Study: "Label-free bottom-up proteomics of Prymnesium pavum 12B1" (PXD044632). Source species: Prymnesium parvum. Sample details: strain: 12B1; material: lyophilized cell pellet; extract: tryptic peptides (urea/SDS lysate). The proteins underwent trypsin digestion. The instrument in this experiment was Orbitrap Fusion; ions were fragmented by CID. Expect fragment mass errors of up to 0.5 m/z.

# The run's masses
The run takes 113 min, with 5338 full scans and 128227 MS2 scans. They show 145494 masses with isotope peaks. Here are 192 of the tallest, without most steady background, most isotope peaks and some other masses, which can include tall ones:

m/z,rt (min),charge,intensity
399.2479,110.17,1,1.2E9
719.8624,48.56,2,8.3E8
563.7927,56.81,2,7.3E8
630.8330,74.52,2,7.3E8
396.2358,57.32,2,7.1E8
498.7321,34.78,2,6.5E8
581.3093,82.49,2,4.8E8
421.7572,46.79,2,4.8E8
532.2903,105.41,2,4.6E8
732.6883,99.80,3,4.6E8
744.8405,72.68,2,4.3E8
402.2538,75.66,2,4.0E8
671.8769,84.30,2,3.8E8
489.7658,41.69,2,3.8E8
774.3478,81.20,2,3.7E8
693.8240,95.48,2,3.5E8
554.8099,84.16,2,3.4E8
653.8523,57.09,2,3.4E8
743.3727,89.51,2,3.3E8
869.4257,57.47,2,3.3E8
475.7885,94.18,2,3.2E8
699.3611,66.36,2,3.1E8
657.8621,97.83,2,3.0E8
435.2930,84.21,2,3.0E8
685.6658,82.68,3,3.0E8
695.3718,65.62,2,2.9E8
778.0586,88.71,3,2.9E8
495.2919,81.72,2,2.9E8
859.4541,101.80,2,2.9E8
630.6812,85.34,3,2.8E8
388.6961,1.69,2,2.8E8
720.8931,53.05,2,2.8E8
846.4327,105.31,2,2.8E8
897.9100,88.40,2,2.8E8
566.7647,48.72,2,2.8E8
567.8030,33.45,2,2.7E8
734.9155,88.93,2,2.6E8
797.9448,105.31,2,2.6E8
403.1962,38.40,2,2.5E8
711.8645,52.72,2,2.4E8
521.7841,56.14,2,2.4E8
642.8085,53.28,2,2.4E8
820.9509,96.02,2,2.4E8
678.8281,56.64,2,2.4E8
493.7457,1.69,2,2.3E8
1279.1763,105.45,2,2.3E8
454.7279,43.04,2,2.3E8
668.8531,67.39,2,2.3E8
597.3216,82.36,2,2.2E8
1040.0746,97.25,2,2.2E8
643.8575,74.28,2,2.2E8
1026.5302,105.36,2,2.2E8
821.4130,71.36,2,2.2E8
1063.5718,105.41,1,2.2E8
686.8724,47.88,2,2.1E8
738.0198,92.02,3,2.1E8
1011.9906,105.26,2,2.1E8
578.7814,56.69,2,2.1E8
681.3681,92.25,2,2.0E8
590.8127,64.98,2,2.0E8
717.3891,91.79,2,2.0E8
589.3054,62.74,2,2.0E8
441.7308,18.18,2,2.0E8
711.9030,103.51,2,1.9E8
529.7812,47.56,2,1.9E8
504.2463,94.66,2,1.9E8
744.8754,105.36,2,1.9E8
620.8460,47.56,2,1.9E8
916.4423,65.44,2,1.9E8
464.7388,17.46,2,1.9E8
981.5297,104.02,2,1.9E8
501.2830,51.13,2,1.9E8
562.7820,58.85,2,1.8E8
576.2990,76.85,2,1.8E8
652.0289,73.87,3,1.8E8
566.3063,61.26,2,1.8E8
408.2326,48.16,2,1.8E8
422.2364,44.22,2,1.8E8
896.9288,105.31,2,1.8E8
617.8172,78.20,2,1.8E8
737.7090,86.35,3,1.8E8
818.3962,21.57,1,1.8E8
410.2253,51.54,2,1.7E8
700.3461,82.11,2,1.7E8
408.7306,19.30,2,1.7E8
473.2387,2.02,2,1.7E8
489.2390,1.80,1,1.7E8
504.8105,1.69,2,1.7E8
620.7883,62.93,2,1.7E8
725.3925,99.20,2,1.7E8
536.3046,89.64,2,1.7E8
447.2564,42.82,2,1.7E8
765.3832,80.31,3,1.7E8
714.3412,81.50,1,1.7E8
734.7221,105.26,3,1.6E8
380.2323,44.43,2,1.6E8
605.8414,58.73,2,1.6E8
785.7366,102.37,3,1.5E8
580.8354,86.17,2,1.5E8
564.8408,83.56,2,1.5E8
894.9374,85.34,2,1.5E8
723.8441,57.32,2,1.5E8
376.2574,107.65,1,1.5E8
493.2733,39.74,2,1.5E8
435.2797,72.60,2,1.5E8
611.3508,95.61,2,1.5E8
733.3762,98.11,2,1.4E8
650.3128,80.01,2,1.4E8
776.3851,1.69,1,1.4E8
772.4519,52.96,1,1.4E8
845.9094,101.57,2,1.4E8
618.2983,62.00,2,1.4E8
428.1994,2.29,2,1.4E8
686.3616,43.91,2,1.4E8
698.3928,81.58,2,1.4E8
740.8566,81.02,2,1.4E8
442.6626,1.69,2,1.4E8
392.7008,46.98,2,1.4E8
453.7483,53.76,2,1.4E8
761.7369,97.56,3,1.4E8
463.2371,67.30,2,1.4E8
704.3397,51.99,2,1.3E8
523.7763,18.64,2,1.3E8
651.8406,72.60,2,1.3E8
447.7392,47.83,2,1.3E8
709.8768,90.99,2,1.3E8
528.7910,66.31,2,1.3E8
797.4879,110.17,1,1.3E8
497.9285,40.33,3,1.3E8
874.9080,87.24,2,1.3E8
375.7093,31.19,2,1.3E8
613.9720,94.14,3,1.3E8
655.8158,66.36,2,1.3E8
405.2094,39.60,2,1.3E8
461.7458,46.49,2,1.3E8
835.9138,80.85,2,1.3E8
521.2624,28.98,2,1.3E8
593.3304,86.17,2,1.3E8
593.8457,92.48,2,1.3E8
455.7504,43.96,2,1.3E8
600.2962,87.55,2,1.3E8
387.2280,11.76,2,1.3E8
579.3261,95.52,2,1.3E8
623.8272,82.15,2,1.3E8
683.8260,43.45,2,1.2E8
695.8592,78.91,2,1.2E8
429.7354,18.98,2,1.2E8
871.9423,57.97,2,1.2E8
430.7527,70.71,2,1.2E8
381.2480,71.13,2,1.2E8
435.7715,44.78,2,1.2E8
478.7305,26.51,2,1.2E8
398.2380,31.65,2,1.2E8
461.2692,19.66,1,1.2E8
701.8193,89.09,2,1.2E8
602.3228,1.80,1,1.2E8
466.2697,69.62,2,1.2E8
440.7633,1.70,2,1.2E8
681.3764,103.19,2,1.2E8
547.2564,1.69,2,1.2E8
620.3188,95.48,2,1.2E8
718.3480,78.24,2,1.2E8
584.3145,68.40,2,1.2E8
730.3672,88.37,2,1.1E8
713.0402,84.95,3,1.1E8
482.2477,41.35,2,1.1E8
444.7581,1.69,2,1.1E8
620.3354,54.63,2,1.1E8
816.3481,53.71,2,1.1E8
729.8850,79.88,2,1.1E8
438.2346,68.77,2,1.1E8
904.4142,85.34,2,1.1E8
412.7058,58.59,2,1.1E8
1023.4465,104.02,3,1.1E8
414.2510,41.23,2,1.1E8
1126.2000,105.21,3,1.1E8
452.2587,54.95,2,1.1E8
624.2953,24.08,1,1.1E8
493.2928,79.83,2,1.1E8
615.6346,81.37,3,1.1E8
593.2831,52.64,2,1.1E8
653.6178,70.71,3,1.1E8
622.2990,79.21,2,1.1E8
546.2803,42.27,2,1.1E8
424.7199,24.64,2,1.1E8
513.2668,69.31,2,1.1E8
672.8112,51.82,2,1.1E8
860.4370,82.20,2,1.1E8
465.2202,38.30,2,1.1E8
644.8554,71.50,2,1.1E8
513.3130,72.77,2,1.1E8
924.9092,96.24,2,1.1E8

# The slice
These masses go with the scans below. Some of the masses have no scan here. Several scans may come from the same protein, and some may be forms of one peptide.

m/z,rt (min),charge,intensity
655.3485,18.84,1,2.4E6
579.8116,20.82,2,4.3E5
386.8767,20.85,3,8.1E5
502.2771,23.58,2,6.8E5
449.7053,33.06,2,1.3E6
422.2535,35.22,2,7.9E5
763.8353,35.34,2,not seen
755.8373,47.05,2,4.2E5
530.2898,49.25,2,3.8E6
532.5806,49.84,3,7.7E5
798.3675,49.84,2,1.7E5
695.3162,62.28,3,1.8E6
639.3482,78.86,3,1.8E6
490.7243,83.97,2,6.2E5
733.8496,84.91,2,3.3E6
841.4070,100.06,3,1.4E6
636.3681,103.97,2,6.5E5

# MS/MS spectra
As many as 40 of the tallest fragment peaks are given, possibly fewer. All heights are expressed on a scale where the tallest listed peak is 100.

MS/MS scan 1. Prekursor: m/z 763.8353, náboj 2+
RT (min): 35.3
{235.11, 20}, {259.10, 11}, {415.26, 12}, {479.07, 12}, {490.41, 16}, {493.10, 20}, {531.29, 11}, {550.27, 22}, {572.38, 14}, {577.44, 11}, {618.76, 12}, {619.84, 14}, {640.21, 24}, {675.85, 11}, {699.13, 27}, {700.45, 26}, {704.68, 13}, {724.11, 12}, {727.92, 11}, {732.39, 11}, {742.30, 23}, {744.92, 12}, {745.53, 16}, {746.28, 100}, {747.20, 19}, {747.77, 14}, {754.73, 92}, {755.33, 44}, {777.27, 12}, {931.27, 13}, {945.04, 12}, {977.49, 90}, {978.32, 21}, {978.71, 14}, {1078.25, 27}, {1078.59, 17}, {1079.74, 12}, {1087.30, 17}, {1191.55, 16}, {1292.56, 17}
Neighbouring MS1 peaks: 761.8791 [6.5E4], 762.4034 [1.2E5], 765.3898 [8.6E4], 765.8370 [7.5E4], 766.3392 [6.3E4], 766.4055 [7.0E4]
Match: SM(ox)TLTPEEEAQM(ox)K
Confidence: 0.90
Fragment matches:
{235.11, 20} "b(2)", {259.10, 11} "unassigned", {415.26, 12} "unassigned", {479.07, 12} "unassigned", {490.41, 16} "unassigned", {493.10, 20} "y(4)", {531.29, 11} "unassigned", {550.27, 22} "b(5)", {572.38, 14} "unassigned", {577.44, 11} "unassigned", {618.76, 12} "unassigned", {619.84, 14} "unassigned", {640.21, 24} "unassigned", {675.85, 11} "unassigned", {699.13, 27} "unassigned", {700.45, 26} "unassigned", {704.68, 13} "unassigned", {724.11, 12} "unassigned", {727.92, 11} "unassigned", {732.39, 11} "unassigned", {742.30, 23} "unassigned", {744.92, 12} "unassigned", {745.53, 16} "unassigned", {746.28, 100} "unassigned", {747.20, 19} "unassigned", {747.77, 14} "unassigned", {754.73, 92} "p-H2O++", {755.33, 44} "unassigned", {777.27, 12} "unassigned", {931.27, 13} "unassigned", {945.04, 12} "unassigned", {977.49, 90} "y(8)", {978.32, 21} "y(8) isotope", {978.71, 14} "unassigned", {1078.25, 27} "y(9)", {1078.59, 17} "unassigned", {1079.74, 12} "unassigned", {1087.30, 17} "unassigned", {1191.55, 16} "y(10)", {1292.56, 17} "y(11)"

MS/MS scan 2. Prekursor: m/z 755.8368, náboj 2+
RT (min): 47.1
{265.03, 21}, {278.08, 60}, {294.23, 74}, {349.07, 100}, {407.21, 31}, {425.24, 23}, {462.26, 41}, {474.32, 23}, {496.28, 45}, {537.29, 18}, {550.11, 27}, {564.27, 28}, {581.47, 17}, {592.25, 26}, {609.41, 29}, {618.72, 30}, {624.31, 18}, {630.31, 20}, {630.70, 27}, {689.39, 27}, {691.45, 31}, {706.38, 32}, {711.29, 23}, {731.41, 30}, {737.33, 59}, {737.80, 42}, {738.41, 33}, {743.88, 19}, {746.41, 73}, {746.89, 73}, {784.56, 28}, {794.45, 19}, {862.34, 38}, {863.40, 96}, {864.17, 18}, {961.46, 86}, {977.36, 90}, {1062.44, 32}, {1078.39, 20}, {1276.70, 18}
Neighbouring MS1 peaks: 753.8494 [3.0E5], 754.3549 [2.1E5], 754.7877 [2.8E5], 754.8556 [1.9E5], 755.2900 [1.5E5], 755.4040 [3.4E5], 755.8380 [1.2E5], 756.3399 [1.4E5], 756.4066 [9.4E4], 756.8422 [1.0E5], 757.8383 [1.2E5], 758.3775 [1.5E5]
Compared with scan 1, this peptide measures about 16.00 Da lighter. Shared peaks include that scan's b(5). Shifted by that mass: that scan's y(8) to 961.46, y(9) to 1062.44, y(11) to 1276.70.
Match: SM(ox)TLTPEEEAQMK
Confidence: 0.90
Fragment matches:
{265.03, 21} "unassigned", {278.08, 60} "y(2)", {294.23, 74} "unassigned", {349.07, 100} "unassigned", {407.21, 31} "unassigned", {425.24, 23} "unassigned", {462.26, 41} "unassigned", {474.32, 23} "unassigned", {496.28, 45} "unassigned", {537.29, 18} "unassigned", {550.11, 27} "b(5)", {564.27, 28} "unassigned", {581.47, 17} "unassigned", {592.25, 26} "unassigned", {609.41, 29} "unassigned", {618.72, 30} "unassigned", {624.31, 18} "unassigned", {630.31, 20} "unassigned", {630.70, 27} "unassigned", {689.39, 27} "unassigned", {691.45, 31} "unassigned", {706.38, 32} "unassigned", {711.29, 23} "unassigned", {731.41, 30} "unassigned", {737.33, 59} "unassigned", {737.80, 42} "unassigned", {738.41, 33} "unassigned", {743.88, 19} "unassigned", {746.41, 73} "p-H2O++", {746.89, 73} "unassigned", {784.56, 28} "unassigned", {794.45, 19} "unassigned", {862.34, 38} "unassigned", {863.40, 96} "unassigned", {864.17, 18} "unassigned", {961.46, 86} "y(8)", {977.36, 90} "unassigned", {1062.44, 32} "y(9)", {1078.39, 20} "unassigned", {1276.70, 18} "y(11)"

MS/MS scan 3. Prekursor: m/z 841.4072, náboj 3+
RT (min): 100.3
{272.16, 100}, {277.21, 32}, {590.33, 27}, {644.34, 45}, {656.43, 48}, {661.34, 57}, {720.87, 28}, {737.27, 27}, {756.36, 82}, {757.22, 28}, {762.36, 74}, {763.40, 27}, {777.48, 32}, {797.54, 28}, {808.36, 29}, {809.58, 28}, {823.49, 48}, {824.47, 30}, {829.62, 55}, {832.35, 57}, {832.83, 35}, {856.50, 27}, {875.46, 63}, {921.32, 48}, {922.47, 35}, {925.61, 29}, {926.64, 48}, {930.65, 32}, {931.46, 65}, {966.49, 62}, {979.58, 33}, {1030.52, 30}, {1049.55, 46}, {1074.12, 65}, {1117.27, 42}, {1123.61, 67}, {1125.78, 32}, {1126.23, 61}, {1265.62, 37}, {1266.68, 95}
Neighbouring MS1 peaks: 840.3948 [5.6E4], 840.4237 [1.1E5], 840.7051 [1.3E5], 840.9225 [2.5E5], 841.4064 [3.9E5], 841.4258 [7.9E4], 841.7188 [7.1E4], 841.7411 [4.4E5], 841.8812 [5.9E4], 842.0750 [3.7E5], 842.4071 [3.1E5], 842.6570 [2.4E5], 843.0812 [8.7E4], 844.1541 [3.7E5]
Match: YLVSQGC(cam)IKPLC(cam)DLLTC(cam)NDPR
Confidence: 0.99
Fragment matches:
{272.16, 100} "y(2)", {277.21, 32} "b(2)", {590.33, 27} "unassigned", {644.34, 45} "unassigned", {656.43, 48} "unassigned", {661.34, 57} "y(5)", {720.87, 28} "unassigned", {737.27, 27} "y(12)++", {756.36, 82} "unassigned", {757.22, 28} "unassigned", {762.36, 74} "y(6)", {763.40, 27} "y(6) isotope", {777.48, 32} "unassigned", {797.54, 28} "unassigned", {808.36, 29} "b(7)", {809.58, 28} "unassigned", {823.49, 48} "unassigned", {824.47, 30} "unassigned", {829.62, 55} "unassigned", {832.35, 57} "unassigned", {832.83, 35} "unassigned", {856.50, 27} "unassigned", {875.46, 63} "y(7)", {921.32, 48} "unassigned", {922.47, 35} "unassigned", {925.61, 29} "unassigned", {926.64, 48} "unassigned", {930.65, 32} "unassigned", {931.46, 65} "b(16)++", {966.49, 62} "y(16)++", {979.58, 33} "unassigned", {1030.52, 30} "y(17)++", {1049.55, 46} "b(9)", {1074.12, 65} "y(18)++", {1117.27, 42} "unassigned", {1123.61, 67} "y(19)++", {1125.78, 32} "unassigned", {1126.23, 61} "b(19)++", {1265.62, 37} "unassigned", {1266.68, 95} "unassigned"

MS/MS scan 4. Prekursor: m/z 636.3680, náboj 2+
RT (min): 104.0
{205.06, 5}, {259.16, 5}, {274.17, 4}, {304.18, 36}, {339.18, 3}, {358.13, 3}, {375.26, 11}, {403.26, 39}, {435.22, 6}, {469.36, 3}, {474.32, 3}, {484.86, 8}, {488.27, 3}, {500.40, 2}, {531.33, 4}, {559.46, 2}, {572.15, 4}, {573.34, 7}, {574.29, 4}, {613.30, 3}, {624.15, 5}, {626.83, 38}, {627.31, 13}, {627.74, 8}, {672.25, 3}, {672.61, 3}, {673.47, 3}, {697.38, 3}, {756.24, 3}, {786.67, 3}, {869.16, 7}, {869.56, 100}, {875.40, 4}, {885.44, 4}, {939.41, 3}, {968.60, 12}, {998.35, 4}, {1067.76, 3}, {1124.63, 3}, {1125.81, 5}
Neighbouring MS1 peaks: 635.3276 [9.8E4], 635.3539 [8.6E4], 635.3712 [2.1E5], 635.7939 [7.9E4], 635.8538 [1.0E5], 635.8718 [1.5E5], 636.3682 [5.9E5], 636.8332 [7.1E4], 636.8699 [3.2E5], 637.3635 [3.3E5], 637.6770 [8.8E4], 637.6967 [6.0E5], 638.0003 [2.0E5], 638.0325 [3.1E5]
Match: GFVVPQLGDIVK
Confidence: 0.99
Fragment matches:
{205.06, 5} "b(2)", {259.16, 5} "unassigned", {274.17, 4} "unassigned", {304.18, 36} "b(3)", {339.18, 3} "unassigned", {358.13, 3} "unassigned", {375.26, 11} "a(4)", {403.26, 39} "b(4)", {435.22, 6} "y(8)++", {469.36, 3} "unassigned", {474.32, 3} "y(4)", {484.86, 8} "y(9)++", {488.27, 3} "unassigned", {500.40, 2} "b(5)", {531.33, 4} "y(5)", {559.46, 2} "unassigned", {572.15, 4} "unassigned", {573.34, 7} "unassigned", {574.29, 4} "unassigned", {613.30, 3} "unassigned", {624.15, 5} "unassigned", {626.83, 38} "unassigned", {627.31, 13} "unassigned", {627.74, 8} "unassigned", {672.25, 3} "unassigned", {672.61, 3} "unassigned", {673.47, 3} "unassigned", {697.38, 3} "unassigned", {756.24, 3} "unassigned", {786.67, 3} "unassigned", {869.16, 7} "unassigned", {869.56, 100} "y(8)", {875.40, 4} "unassigned", {885.44, 4} "unassigned", {939.41, 3} "unassigned", {968.60, 12} "y(9)", {998.35, 4} "unassigned", {1067.76, 3} "y(10)", {1124.63, 3} "unassigned", {1125.81, 5} "unassigned"

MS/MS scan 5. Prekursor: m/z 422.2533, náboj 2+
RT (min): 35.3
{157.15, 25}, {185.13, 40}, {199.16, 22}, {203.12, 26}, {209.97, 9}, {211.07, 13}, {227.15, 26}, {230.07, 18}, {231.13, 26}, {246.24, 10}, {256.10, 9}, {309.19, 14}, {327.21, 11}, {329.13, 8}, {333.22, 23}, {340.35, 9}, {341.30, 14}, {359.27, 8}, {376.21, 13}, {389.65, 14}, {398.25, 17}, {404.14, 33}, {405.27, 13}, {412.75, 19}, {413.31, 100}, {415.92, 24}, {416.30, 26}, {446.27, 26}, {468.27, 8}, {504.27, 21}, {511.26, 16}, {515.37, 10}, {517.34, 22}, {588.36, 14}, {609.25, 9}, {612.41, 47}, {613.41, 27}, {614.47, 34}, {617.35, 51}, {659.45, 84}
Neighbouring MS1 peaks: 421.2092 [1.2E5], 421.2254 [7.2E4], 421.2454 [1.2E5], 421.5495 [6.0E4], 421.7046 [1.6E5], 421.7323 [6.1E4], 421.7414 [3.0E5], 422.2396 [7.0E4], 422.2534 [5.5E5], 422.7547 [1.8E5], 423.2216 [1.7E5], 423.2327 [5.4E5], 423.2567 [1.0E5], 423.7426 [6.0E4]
Match: AIAAAISAR
Confidence: 0.99
Fragment matches:
{157.15, 25} "a(2) or y(1)-H2O", {185.13, 40} "b(2)", {199.16, 22} "unassigned", {203.12, 26} "unassigned", {209.97, 9} "unassigned", {211.07, 13} "unassigned", {227.15, 26} "unassigned", {230.07, 18} "unassigned", {231.13, 26} "unassigned", {246.24, 10} "y(2)", {256.10, 9} "b(3)", {309.19, 14} "b(4)-H2O", {327.21, 11} "b(4)", {329.13, 8} "unassigned", {333.22, 23} "y(3)", {340.35, 9} "unassigned", {341.30, 14} "unassigned", {359.27, 8} "unassigned", {376.21, 13} "unassigned", {389.65, 14} "unassigned", {398.25, 17} "b(5)", {404.14, 33} "unassigned", {405.27, 13} "unassigned", {412.75, 19} "unassigned", {413.31, 100} "p-H2O++", {415.92, 24} "unassigned", {416.30, 26} "unassigned", {446.27, 26} "y(4)", {468.27, 8} "unassigned", {504.27, 21} "unassigned", {511.26, 16} "b(6)", {515.37, 10} "unassigned", {517.34, 22} "y(5)", {588.36, 14} "y(6)", {609.25, 9} "unassigned", {612.41, 47} "unassigned", {613.41, 27} "unassigned", {614.47, 34} "unassigned", {617.35, 51} "unassigned", {659.45, 84} "y(7)"

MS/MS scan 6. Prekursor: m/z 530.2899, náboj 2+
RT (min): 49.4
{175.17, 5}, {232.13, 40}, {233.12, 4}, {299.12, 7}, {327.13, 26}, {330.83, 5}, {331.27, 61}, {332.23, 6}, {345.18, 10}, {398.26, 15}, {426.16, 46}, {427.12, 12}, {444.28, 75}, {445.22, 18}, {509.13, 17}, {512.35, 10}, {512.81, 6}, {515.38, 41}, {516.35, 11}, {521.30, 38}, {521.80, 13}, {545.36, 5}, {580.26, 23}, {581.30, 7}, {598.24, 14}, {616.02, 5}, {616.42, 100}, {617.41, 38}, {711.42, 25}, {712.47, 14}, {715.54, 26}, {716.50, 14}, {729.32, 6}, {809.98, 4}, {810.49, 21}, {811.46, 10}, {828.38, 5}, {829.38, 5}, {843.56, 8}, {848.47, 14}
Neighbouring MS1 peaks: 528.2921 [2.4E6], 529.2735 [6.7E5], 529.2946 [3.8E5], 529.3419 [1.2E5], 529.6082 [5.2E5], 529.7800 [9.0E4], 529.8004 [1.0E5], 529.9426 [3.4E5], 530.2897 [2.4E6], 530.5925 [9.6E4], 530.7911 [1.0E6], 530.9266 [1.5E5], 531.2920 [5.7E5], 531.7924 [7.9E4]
Match: ESGAVTAIVGR
Confidence: 0.99
Fragment matches:
{175.17, 5} "y(1)", {232.13, 40} "y(2)", {233.12, 4} "unassigned", {299.12, 7} "unassigned", {327.13, 26} "b(4)-H2O", {330.83, 5} "unassigned", {331.27, 61} "y(3)", {332.23, 6} "unassigned", {345.18, 10} "b(4)", {398.26, 15} "unassigned", {426.16, 46} "unassigned", {427.12, 12} "unassigned", {444.28, 75} "b(5) or y(4)", {445.22, 18} "unassigned", {509.13, 17} "unassigned", {512.35, 10} "unassigned", {512.81, 6} "unassigned", {515.38, 41} "y(5)", {516.35, 11} "y(5) isotope", {521.30, 38} "p-H2O++", {521.80, 13} "unassigned", {545.36, 5} "b(6)", {580.26, 23} "unassigned", {581.30, 7} "unassigned", {598.24, 14} "b(7)-H2O", {616.02, 5} "unassigned", {616.42, 100} "y(6)", {617.41, 38} "y(6) isotope", {711.42, 25} "b(8)-H2O", {712.47, 14} "b(8)-H2O isotope", {715.54, 26} "y(7)", {716.50, 14} "y(7) isotope", {729.32, 6} "b(8)", {809.98, 4} "unassigned", {810.49, 21} "b(9)-H2O", {811.46, 10} "b(9)-H2O isotope", {828.38, 5} "b(9)", {829.38, 5} "unassigned", {843.56, 8} "y(9)", {848.47, 14} "unassigned"

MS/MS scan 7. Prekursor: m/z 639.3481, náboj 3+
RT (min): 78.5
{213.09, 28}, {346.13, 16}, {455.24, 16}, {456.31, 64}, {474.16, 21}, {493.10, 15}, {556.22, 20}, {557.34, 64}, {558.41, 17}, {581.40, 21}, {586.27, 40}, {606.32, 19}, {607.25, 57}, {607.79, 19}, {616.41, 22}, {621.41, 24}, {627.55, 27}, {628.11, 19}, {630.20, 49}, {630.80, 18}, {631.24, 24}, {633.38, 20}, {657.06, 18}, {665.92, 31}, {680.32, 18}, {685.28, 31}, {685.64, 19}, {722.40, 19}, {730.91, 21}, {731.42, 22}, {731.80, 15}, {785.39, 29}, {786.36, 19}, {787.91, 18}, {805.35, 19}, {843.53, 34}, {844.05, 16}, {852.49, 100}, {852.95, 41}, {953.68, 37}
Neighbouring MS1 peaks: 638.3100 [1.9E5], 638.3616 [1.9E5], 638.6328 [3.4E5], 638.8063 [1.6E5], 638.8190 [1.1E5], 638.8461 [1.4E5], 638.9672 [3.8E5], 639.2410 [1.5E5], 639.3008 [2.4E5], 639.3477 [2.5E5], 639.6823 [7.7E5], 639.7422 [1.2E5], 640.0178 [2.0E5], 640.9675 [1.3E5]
Match: IVELMGHPPASVQTPALR
Confidence: 0.90
Fragment matches:
{213.09, 28} "b(2)", {346.13, 16} "unassigned", {455.24, 16} "b(4)", {456.31, 64} "y(4)", {474.16, 21} "unassigned", {493.10, 15} "unassigned", {556.22, 20} "unassigned", {557.34, 64} "y(5)", {558.41, 17} "y(5) isotope", {581.40, 21} "unassigned", {586.27, 40} "b(5)", {606.32, 19} "unassigned", {607.25, 57} "b(12)-H2O++", {607.79, 19} "unassigned", {616.41, 22} "b(12)++", {621.41, 24} "unassigned", {627.55, 27} "unassigned", {628.11, 19} "unassigned", {630.20, 49} "unassigned", {630.80, 18} "unassigned", {631.24, 24} "unassigned", {633.38, 20} "p-H2O+++", {657.06, 18} "unassigned", {665.92, 31} "y(13)++", {680.32, 18} "b(13)++", {685.28, 31} "y(6)", {685.64, 19} "unassigned", {722.40, 19} "unassigned", {730.91, 21} "b(14)++", {731.42, 22} "unassigned", {731.80, 15} "unassigned", {785.39, 29} "unassigned", {786.36, 19} "unassigned", {787.91, 18} "y(15)++", {805.35, 19} "unassigned", {843.53, 34} "unassigned", {844.05, 16} "unassigned", {852.49, 100} "y(16)++", {852.95, 41} "unassigned", {953.68, 37} "unassigned"

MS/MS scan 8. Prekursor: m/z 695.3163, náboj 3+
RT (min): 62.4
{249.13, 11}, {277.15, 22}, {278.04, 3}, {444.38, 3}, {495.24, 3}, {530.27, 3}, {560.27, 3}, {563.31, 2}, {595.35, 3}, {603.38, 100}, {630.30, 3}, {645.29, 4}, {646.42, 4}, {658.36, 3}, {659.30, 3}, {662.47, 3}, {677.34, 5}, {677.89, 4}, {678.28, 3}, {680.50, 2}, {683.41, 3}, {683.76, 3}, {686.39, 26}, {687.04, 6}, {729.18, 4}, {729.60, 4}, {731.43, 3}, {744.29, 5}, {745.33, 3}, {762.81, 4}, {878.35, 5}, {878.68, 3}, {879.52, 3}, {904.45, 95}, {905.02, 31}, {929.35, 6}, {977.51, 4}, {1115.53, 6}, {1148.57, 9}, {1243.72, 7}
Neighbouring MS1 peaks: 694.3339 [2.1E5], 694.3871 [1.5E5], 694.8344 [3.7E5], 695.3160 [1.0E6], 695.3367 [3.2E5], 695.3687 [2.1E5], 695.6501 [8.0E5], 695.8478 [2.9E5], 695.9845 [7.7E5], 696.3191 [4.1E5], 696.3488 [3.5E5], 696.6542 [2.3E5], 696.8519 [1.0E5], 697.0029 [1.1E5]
Match: FEPADADDKTDGYEAQLAK
Confidence: 0.90
Fragment matches:
{249.13, 11} "a(2)", {277.15, 22} "b(2)", {278.04, 3} "unassigned", {444.38, 3} "unassigned", {495.24, 3} "b(9)++", {530.27, 3} "y(5)", {560.27, 3} "b(5)", {563.31, 2} "unassigned", {595.35, 3} "unassigned", {603.38, 100} "b(11)++ or y(17)+++", {630.30, 3} "unassigned", {645.29, 4} "unassigned", {646.42, 4} "unassigned", {658.36, 3} "unassigned", {659.30, 3} "y(6)", {662.47, 3} "unassigned", {677.34, 5} "unassigned", {677.89, 4} "unassigned", {678.28, 3} "unassigned", {680.50, 2} "unassigned", {683.41, 3} "unassigned", {683.76, 3} "unassigned", {686.39, 26} "unassigned", {687.04, 6} "unassigned", {729.18, 4} "unassigned", {729.60, 4} "unassigned", {731.43, 3} "unassigned", {744.29, 5} "unassigned", {745.33, 3} "unassigned", {762.81, 4} "y(14)++", {878.35, 5} "unassigned", {878.68, 3} "unassigned", {879.52, 3} "unassigned", {904.45, 95} "y(17)++", {905.02, 31} "unassigned", {929.35, 6} "unassigned", {977.51, 4} "unassigned", {1115.53, 6} "unassigned", {1148.57, 9} "unassigned", {1243.72, 7} "unassigned"

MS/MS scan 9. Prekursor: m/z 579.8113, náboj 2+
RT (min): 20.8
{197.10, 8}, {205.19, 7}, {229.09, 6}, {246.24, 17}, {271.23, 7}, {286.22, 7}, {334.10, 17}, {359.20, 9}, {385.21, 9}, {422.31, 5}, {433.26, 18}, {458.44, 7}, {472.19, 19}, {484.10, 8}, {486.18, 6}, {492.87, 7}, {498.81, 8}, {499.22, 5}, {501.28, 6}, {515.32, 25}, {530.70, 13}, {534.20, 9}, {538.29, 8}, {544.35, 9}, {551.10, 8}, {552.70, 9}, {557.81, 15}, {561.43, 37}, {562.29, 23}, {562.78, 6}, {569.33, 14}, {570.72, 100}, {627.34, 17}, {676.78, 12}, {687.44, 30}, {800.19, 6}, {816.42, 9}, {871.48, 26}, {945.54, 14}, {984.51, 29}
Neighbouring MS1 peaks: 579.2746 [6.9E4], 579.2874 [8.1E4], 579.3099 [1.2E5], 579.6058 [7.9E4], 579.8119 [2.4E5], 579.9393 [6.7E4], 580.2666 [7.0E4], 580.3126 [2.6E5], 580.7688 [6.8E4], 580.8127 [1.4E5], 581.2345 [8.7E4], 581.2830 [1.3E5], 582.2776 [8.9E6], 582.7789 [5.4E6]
Match: GREETQVAIR
Confidence: 0.99
Fragment matches:
{197.10, 8} "b(2)-NH3", {205.19, 7} "unassigned", {229.09, 6} "unassigned", {246.24, 17} "unassigned", {271.23, 7} "y(2)-NH3", {286.22, 7} "unassigned", {334.10, 17} "unassigned", {359.20, 9} "y(3)", {385.21, 9} "unassigned", {422.31, 5} "unassigned", {433.26, 18} "unassigned", {458.44, 7} "y(4)", {472.19, 19} "b(4)", {484.10, 8} "unassigned", {486.18, 6} "unassigned", {492.87, 7} "b(9)++", {498.81, 8} "unassigned", {499.22, 5} "unassigned", {501.28, 6} "unassigned", {515.32, 25} "unassigned", {530.70, 13} "unassigned", {534.20, 9} "unassigned", {538.29, 8} "unassigned", {544.35, 9} "unassigned", {551.10, 8} "unassigned", {552.70, 9} "unassigned", {557.81, 15} "unassigned", {561.43, 37} "unassigned", {562.29, 23} "unassigned", {562.78, 6} "unassigned", {569.33, 14} "y(5)-NH3", {570.72, 100} "p-H2O++", {627.34, 17} "unassigned", {676.78, 12} "unassigned", {687.44, 30} "y(6)", {800.19, 6} "unassigned", {816.42, 9} "y(7)", {871.48, 26} "b(8)", {945.54, 14} "y(8)", {984.51, 29} "b(9)"

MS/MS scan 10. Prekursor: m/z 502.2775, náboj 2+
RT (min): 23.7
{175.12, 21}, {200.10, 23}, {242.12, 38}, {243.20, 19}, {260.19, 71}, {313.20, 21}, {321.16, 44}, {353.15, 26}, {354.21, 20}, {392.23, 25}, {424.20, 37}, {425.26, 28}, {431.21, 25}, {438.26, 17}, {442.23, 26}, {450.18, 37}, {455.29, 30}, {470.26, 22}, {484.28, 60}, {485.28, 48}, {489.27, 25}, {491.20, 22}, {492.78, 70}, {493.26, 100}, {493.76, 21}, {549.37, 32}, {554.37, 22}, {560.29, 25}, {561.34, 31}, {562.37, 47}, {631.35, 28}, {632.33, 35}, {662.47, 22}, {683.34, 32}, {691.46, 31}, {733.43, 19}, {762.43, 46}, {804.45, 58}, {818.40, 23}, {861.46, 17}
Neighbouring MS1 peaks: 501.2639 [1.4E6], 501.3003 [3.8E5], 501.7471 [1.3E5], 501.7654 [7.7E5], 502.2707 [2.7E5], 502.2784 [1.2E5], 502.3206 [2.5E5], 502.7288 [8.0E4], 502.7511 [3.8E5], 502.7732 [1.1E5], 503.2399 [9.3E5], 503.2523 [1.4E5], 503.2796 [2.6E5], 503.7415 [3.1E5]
Match: AQAALVSSTR
Confidence: 0.99
Fragment matches:
{175.12, 21} "y(1)", {200.10, 23} "b(2)", {242.12, 38} "unassigned", {243.20, 19} "unassigned", {260.19, 71} "unassigned", {313.20, 21} "unassigned", {321.16, 44} "unassigned", {353.15, 26} "unassigned", {354.21, 20} "unassigned", {392.23, 25} "unassigned", {424.20, 37} "unassigned", {425.26, 28} "unassigned", {431.21, 25} "unassigned", {438.26, 17} "b(5)-NH3", {442.23, 26} "unassigned", {450.18, 37} "y(4)", {455.29, 30} "b(5)", {470.26, 22} "unassigned", {484.28, 60} "unassigned", {485.28, 48} "unassigned", {489.27, 25} "unassigned", {491.20, 22} "unassigned", {492.78, 70} "unassigned", {493.26, 100} "p-H2O++", {493.76, 21} "unassigned", {549.37, 32} "y(5)", {554.37, 22} "b(6)", {560.29, 25} "unassigned", {561.34, 31} "unassigned", {562.37, 47} "unassigned", {631.35, 28} "unassigned", {632.33, 35} "unassigned", {662.47, 22} "y(6)", {683.34, 32} "unassigned", {691.46, 31} "unassigned", {733.43, 19} "y(7)", {762.43, 46} "unassigned", {804.45, 58} "y(8)", {818.40, 23} "unassigned", {861.46, 17} "unassigned"

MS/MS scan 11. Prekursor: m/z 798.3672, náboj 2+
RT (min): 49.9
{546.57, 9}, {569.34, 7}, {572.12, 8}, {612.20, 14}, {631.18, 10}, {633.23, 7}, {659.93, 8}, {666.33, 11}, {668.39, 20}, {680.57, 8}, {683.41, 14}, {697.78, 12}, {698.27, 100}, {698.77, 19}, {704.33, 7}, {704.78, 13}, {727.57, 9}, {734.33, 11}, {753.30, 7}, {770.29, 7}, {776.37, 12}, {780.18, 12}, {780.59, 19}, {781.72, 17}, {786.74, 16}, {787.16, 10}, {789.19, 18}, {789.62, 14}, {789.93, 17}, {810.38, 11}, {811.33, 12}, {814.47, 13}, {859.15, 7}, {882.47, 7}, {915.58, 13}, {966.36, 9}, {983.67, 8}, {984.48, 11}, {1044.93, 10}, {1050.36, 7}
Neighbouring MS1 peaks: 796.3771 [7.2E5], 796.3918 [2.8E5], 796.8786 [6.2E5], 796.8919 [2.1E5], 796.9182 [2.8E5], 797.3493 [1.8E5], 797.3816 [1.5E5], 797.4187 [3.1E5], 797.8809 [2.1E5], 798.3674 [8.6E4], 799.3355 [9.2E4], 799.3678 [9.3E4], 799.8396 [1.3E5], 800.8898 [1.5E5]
Match: STFSEETMHAQSIK
Confidence: 0.99
Fragment matches:
{546.57, 9} "y(5)", {569.34, 7} "unassigned", {572.12, 8} "unassigned", {612.20, 14} "unassigned", {631.18, 10} "unassigned", {633.23, 7} "unassigned", {659.93, 8} "unassigned", {666.33, 11} "y(6)-NH3", {668.39, 20} "unassigned", {680.57, 8} "unassigned", {683.41, 14} "y(6)", {697.78, 12} "unassigned", {698.27, 100} "unassigned", {698.77, 19} "unassigned", {704.33, 7} "y(12)++", {704.78, 13} "unassigned", {727.57, 9} "unassigned", {734.33, 11} "unassigned", {753.30, 7} "unassigned", {770.29, 7} "unassigned", {776.37, 12} "unassigned", {780.18, 12} "unassigned", {780.59, 19} "unassigned", {781.72, 17} "unassigned", {786.74, 16} "unassigned", {787.16, 10} "unassigned", {789.19, 18} "unassigned", {789.62, 14} "p-H2O++", {789.93, 17} "unassigned", {810.38, 11} "unassigned", {811.33, 12} "unassigned", {814.47, 13} "y(7)", {859.15, 7} "unassigned", {882.47, 7} "unassigned", {915.58, 13} "y(8)", {966.36, 9} "unassigned", {983.67, 8} "unassigned", {984.48, 11} "unassigned", {1044.93, 10} "unassigned", {1050.36, 7} "b(9)"

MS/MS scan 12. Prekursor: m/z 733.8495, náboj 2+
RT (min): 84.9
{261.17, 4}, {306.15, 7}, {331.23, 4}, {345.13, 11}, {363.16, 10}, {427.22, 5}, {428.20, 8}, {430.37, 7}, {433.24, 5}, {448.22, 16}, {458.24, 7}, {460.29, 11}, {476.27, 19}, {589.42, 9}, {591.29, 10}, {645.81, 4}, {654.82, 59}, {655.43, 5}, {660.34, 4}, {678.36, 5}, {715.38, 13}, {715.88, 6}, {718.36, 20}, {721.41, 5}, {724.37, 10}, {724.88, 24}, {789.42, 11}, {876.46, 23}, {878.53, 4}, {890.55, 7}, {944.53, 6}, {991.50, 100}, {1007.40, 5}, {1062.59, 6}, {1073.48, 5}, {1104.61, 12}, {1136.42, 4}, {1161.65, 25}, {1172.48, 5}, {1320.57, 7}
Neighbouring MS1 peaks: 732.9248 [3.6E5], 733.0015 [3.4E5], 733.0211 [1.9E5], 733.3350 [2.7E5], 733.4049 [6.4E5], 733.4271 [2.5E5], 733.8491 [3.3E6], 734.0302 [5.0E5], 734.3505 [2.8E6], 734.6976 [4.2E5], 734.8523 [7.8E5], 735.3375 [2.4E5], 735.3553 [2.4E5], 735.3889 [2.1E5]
Match: SAFGIDSAEEELAK
Confidence: 0.99
Fragment matches:
{261.17, 4} "unassigned", {306.15, 7} "b(3)", {331.23, 4} "y(3)", {345.13, 11} "b(4)-H2O", {363.16, 10} "b(4)", {427.22, 5} "unassigned", {428.20, 8} "unassigned", {430.37, 7} "unassigned", {433.24, 5} "unassigned", {448.22, 16} "a(5)", {458.24, 7} "b(5)-H2O", {460.29, 11} "y(4)", {476.27, 19} "b(5)", {589.42, 9} "y(5)", {591.29, 10} "b(6)", {645.81, 4} "y(12)-H2O++", {654.82, 59} "y(12)++", {655.43, 5} "unassigned", {660.34, 4} "b(7)-H2O", {678.36, 5} "b(7)", {715.38, 13} "unassigned", {715.88, 6} "unassigned", {718.36, 20} "y(6)", {721.41, 5} "a(8)", {724.37, 10} "unassigned", {724.88, 24} "p-H2O++", {789.42, 11} "y(7)", {876.46, 23} "y(8)", {878.53, 4} "b(9)", {890.55, 7} "unassigned", {944.53, 6} "unassigned", {991.50, 100} "y(9)", {1007.40, 5} "b(10)", {1062.59, 6} "unassigned", {1073.48, 5} "unassigned", {1104.61, 12} "y(10)", {1136.42, 4} "b(11)", {1161.65, 25} "y(11)", {1172.48, 5} "unassigned", {1320.57, 7} "b(13)"

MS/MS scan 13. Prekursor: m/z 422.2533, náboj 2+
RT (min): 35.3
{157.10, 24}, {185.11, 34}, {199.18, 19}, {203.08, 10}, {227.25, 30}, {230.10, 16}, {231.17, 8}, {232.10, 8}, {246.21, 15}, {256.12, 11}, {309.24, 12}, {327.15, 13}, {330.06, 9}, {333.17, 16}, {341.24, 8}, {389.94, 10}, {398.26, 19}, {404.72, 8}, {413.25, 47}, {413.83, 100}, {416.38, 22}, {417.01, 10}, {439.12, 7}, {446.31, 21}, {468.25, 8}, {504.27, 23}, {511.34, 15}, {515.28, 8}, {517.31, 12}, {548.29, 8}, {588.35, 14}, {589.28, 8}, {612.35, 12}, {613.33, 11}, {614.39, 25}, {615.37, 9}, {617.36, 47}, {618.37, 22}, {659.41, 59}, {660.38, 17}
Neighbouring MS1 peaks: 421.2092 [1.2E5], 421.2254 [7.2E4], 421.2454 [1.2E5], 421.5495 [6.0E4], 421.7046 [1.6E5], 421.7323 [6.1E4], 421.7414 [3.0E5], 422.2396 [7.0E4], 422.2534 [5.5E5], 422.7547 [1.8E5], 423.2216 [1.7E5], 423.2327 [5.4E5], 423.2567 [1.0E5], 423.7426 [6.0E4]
Same precursor as scan 5 and at about the same time. Recurring here: that scan's b(5), b(6), y(2), y(3), y(4), y(5), y(6) and y(7).
Match: AIAAAISAR
Confidence: 0.99
Fragment matches:
{157.10, 24} "a(2) or y(1)-H2O", {185.11, 34} "b(2)", {199.18, 19} "unassigned", {203.08, 10} "unassigned", {227.25, 30} "unassigned", {230.10, 16} "unassigned", {231.17, 8} "unassigned", {232.10, 8} "unassigned", {246.21, 15} "y(2)", {256.12, 11} "b(3)", {309.24, 12} "b(4)-H2O", {327.15, 13} "b(4)", {330.06, 9} "unassigned", {333.17, 16} "y(3)", {341.24, 8} "unassigned", {389.94, 10} "unassigned", {398.26, 19} "b(5)", {404.72, 8} "unassigned", {413.25, 47} "p-H2O++", {413.83, 100} "unassigned", {416.38, 22} "unassigned", {417.01, 10} "unassigned", {439.12, 7} "unassigned", {446.31, 21} "y(4)", {468.25, 8} "unassigned", {504.27, 23} "unassigned", {511.34, 15} "b(6)", {515.28, 8} "unassigned", {517.31, 12} "y(5)", {548.29, 8} "unassigned", {588.35, 14} "y(6)", {589.28, 8} "unassigned", {612.35, 12} "unassigned", {613.33, 11} "unassigned", {614.39, 25} "unassigned", {615.37, 9} "unassigned", {617.36, 47} "unassigned", {618.37, 22} "unassigned", {659.41, 59} "y(7)", {660.38, 17} "y(7) isotope"

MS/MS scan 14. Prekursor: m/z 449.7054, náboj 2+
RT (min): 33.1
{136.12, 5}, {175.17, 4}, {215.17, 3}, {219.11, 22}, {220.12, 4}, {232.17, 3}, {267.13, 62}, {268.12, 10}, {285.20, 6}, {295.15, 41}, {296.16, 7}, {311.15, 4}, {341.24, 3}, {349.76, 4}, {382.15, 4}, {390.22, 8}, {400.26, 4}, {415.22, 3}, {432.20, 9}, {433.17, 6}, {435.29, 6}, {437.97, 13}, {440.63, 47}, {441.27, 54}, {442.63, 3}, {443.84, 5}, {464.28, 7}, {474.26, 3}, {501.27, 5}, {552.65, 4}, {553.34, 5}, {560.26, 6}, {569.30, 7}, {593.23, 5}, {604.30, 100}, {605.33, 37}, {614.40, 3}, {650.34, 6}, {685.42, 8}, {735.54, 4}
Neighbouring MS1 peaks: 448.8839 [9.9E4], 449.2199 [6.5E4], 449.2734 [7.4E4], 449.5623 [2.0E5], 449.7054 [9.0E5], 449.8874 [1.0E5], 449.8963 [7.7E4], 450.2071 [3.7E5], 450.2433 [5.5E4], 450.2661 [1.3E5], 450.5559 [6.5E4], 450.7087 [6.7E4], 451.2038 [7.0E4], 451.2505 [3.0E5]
Match: YMSDNLR
Confidence: 0.80
Fragment matches:
{136.12, 5} "unassigned", {175.17, 4} "y(1)", {215.17, 3} "unassigned", {219.11, 22} "unassigned", {220.12, 4} "unassigned", {232.17, 3} "unassigned", {267.13, 62} "a(2)", {268.12, 10} "unassigned", {285.20, 6} "unassigned", {295.15, 41} "b(2)", {296.16, 7} "unassigned", {311.15, 4} "unassigned", {341.24, 3} "unassigned", {349.76, 4} "unassigned", {382.15, 4} "b(3)", {390.22, 8} "unassigned", {400.26, 4} "unassigned", {415.22, 3} "unassigned", {432.20, 9} "unassigned", {433.17, 6} "unassigned", {435.29, 6} "unassigned", {437.97, 13} "unassigned", {440.63, 47} "p-H2O++", {441.27, 54} "unassigned", {442.63, 3} "unassigned", {443.84, 5} "unassigned", {464.28, 7} "unassigned", {474.26, 3} "unassigned", {501.27, 5} "unassigned", {552.65, 4} "unassigned", {553.34, 5} "unassigned", {560.26, 6} "unassigned", {569.30, 7} "unassigned", {593.23, 5} "b(5)-H2O", {604.30, 100} "y(5)", {605.33, 37} "y(5) isotope", {614.40, 3} "unassigned", {650.34, 6} "unassigned", {685.42, 8} "unassigned", {735.54, 4} "unassigned"

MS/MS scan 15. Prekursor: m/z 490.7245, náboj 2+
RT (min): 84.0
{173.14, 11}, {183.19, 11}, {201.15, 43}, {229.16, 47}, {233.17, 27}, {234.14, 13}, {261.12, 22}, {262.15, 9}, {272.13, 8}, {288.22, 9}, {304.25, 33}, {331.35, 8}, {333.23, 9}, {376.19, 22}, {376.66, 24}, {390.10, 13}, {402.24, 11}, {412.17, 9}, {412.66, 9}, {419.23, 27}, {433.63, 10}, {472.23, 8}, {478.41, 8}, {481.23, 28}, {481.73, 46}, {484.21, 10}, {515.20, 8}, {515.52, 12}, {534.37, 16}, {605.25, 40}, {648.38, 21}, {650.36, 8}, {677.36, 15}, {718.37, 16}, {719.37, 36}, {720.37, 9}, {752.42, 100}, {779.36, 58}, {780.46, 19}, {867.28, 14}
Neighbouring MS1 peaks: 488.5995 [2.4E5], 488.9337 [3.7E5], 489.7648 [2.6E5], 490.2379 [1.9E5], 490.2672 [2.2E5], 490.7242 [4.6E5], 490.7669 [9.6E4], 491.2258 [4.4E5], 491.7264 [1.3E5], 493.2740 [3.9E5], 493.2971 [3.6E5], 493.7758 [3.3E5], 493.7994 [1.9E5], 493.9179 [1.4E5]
Match: LDFWDER
Confidence: 0.99
Fragment matches:
{173.14, 11} "unassigned", {183.19, 11} "unassigned", {201.15, 43} "a(2)", {229.16, 47} "b(2)", {233.17, 27} "unassigned", {234.14, 13} "unassigned", {261.12, 22} "unassigned", {262.15, 9} "unassigned", {272.13, 8} "unassigned", {288.22, 9} "unassigned", {304.25, 33} "y(2)", {331.35, 8} "unassigned", {333.23, 9} "unassigned", {376.19, 22} "b(3)", {376.66, 24} "y(5)++", {390.10, 13} "unassigned", {402.24, 11} "y(3)-NH3", {412.17, 9} "unassigned", {412.66, 9} "unassigned", {419.23, 27} "y(3)", {433.63, 10} "unassigned", {472.23, 8} "unassigned", {478.41, 8} "unassigned", {481.23, 28} "unassigned", {481.73, 46} "p-H2O++", {484.21, 10} "unassigned", {515.20, 8} "unassigned", {515.52, 12} "unassigned", {534.37, 16} "unassigned", {605.25, 40} "y(4)", {648.38, 21} "unassigned", {650.36, 8} "unassigned", {677.36, 15} "b(5)", {718.37, 16} "unassigned", {719.37, 36} "unassigned", {720.37, 9} "unassigned", {752.42, 100} "y(5)", {779.36, 58} "unassigned", {780.46, 19} "unassigned", {867.28, 14} "y(6)"

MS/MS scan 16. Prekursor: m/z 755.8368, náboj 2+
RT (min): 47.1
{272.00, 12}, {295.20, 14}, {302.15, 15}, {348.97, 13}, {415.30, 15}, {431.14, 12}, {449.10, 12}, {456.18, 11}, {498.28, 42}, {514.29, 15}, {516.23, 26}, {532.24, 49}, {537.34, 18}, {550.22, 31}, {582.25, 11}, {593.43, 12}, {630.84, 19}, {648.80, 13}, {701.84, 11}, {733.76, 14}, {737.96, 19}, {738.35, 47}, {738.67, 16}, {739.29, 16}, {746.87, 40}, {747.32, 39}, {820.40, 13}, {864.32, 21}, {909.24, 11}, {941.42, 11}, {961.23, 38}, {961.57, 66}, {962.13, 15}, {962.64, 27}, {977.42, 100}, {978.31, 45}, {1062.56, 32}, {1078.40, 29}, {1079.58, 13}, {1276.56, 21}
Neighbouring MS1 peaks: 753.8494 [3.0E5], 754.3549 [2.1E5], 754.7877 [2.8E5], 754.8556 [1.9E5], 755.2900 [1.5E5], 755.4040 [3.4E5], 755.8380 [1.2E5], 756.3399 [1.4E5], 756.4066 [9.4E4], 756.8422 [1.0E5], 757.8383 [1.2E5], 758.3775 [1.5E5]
The same precursor as scan 2 and at about the same time. The peaks in common include that scan's b(5), y(8), y(9) and y(11).
Match: SM(ox)TLTPEEEAQMK
Confidence: 0.90
Fragment matches:
{272.00, 12} "unassigned", {295.20, 14} "unassigned", {302.15, 15} "unassigned", {348.97, 13} "unassigned", {415.30, 15} "unassigned", {431.14, 12} "b(4)-H2O", {449.10, 12} "b(4)", {456.18, 11} "unassigned", {498.28, 42} "unassigned", {514.29, 15} "unassigned", {516.23, 26} "unassigned", {532.24, 49} "b(5)-H2O or y(9)++", {537.34, 18} "unassigned", {550.22, 31} "b(5)", {582.25, 11} "unassigned", {593.43, 12} "unassigned", {630.84, 19} "unassigned", {648.80, 13} "unassigned", {701.84, 11} "unassigned", {733.76, 14} "unassigned", {737.96, 19} "unassigned", {738.35, 47} "unassigned", {738.67, 16} "unassigned", {739.29, 16} "unassigned", {746.87, 40} "p-H2O++", {747.32, 39} "unassigned", {820.40, 13} "unassigned", {864.32, 21} "y(7)", {909.24, 11} "unassigned", {941.42, 11} "unassigned", {961.23, 38} "unassigned", {961.57, 66} "y(8)", {962.13, 15} "unassigned", {962.64, 27} "unassigned", {977.42, 100} "unassigned", {978.31, 45} "unassigned", {1062.56, 32} "y(9)", {1078.40, 29} "unassigned", {1079.58, 13} "unassigned", {1276.56, 21} "y(11)"

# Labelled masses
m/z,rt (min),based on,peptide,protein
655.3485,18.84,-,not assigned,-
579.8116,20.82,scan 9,GREETQVAIR,Importin subunit alpha (A0AB34JKX6)
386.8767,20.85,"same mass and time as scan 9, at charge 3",GREETQVAIR,Importin subunit alpha (A0AB34JKX6)
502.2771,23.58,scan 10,AQAALVSSTR,STAS domain-containing protein (A0AB34IYD1)
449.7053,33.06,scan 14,YMSDNLR (uncertain),"Choline transporter-like protein (A0AB34J0L2), if the peptide is right"
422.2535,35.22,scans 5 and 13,AIAAAISAR,Guanylate kinase-like domain-containing protein (A0AB34IK85)
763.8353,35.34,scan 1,SM(ox)TLTPEEEAQM(ox)K,ABC transporter domain-containing protein (A0AB34K0K0)
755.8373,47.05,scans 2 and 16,SM(ox)TLTPEEEAQMK,ABC transporter domain-containing protein (A0AB34K0K0)
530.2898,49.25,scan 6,ESGAVTAIVGR,ABC transporter domain-containing protein (A0AB34K0K0)
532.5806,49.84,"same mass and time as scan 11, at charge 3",STFSEETMHAQSIK,STAS domain-containing protein (A0AB34IYD1)
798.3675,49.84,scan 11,STFSEETMHAQSIK,STAS domain-containing protein (A0AB34IYD1)
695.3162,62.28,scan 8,FEPADADDKTDGYEAQLAK,Choline transporter-like protein (A0AB34J0L2)
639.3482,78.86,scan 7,IVELMGHPPASVQTPALR,Importin subunit alpha (A0AB34JKX6)
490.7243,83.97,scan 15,LDFWDER,STAS domain-containing protein (A0AB34IYD1)
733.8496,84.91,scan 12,SAFGIDSAEEELAK,Choline transporter-like protein (A0AB34J0L2)
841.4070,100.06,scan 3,YLVSQGC(cam)IKPLC(cam)DLLTC(cam)NDPR,Importin subunit alpha (A0AB34JKX6)
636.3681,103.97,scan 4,GFVVPQLGDIVK,Guanylate kinase-like domain-containing protein (A0AB34IK85)

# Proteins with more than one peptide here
- Scans 1, 2, 6 and 16: 2 peptides of ABC transporter domain-containing protein (AB1Y20_015341, A0AB34K0K0). These scans cover residues 999-1022 of its 1194 residues.
- Scans 3, 7 and 9: 3 peptides of Importin subunit alpha (AB1Y20_021029, A0AB34JKX6). These scans cover residues 26-35, 292-309 and 409-429 of its 530 residues.
- Scans 4, 5 and 13: 2 peptides of Guanylate kinase-like domain-containing protein (AB1Y20_013021, A0AB34IK85). These scans cover residues 54-65 and 229-237 of its 530 residues.
- Scans 8 and 12: 2 peptides of Choline transporter-like protein (AB1Y20_005848, A0AB34J0L2). These scans cover residues 236-254 and 701-714 of its 734 residues. Scan 14 may belong here too.
- Scans 10, 11 and 15: 3 peptides of STAS domain-containing protein (AB1Y20_006536, A0AB34IYD1). These scans cover residues 161-167, 197-210 and 279-288 of its 966 residues.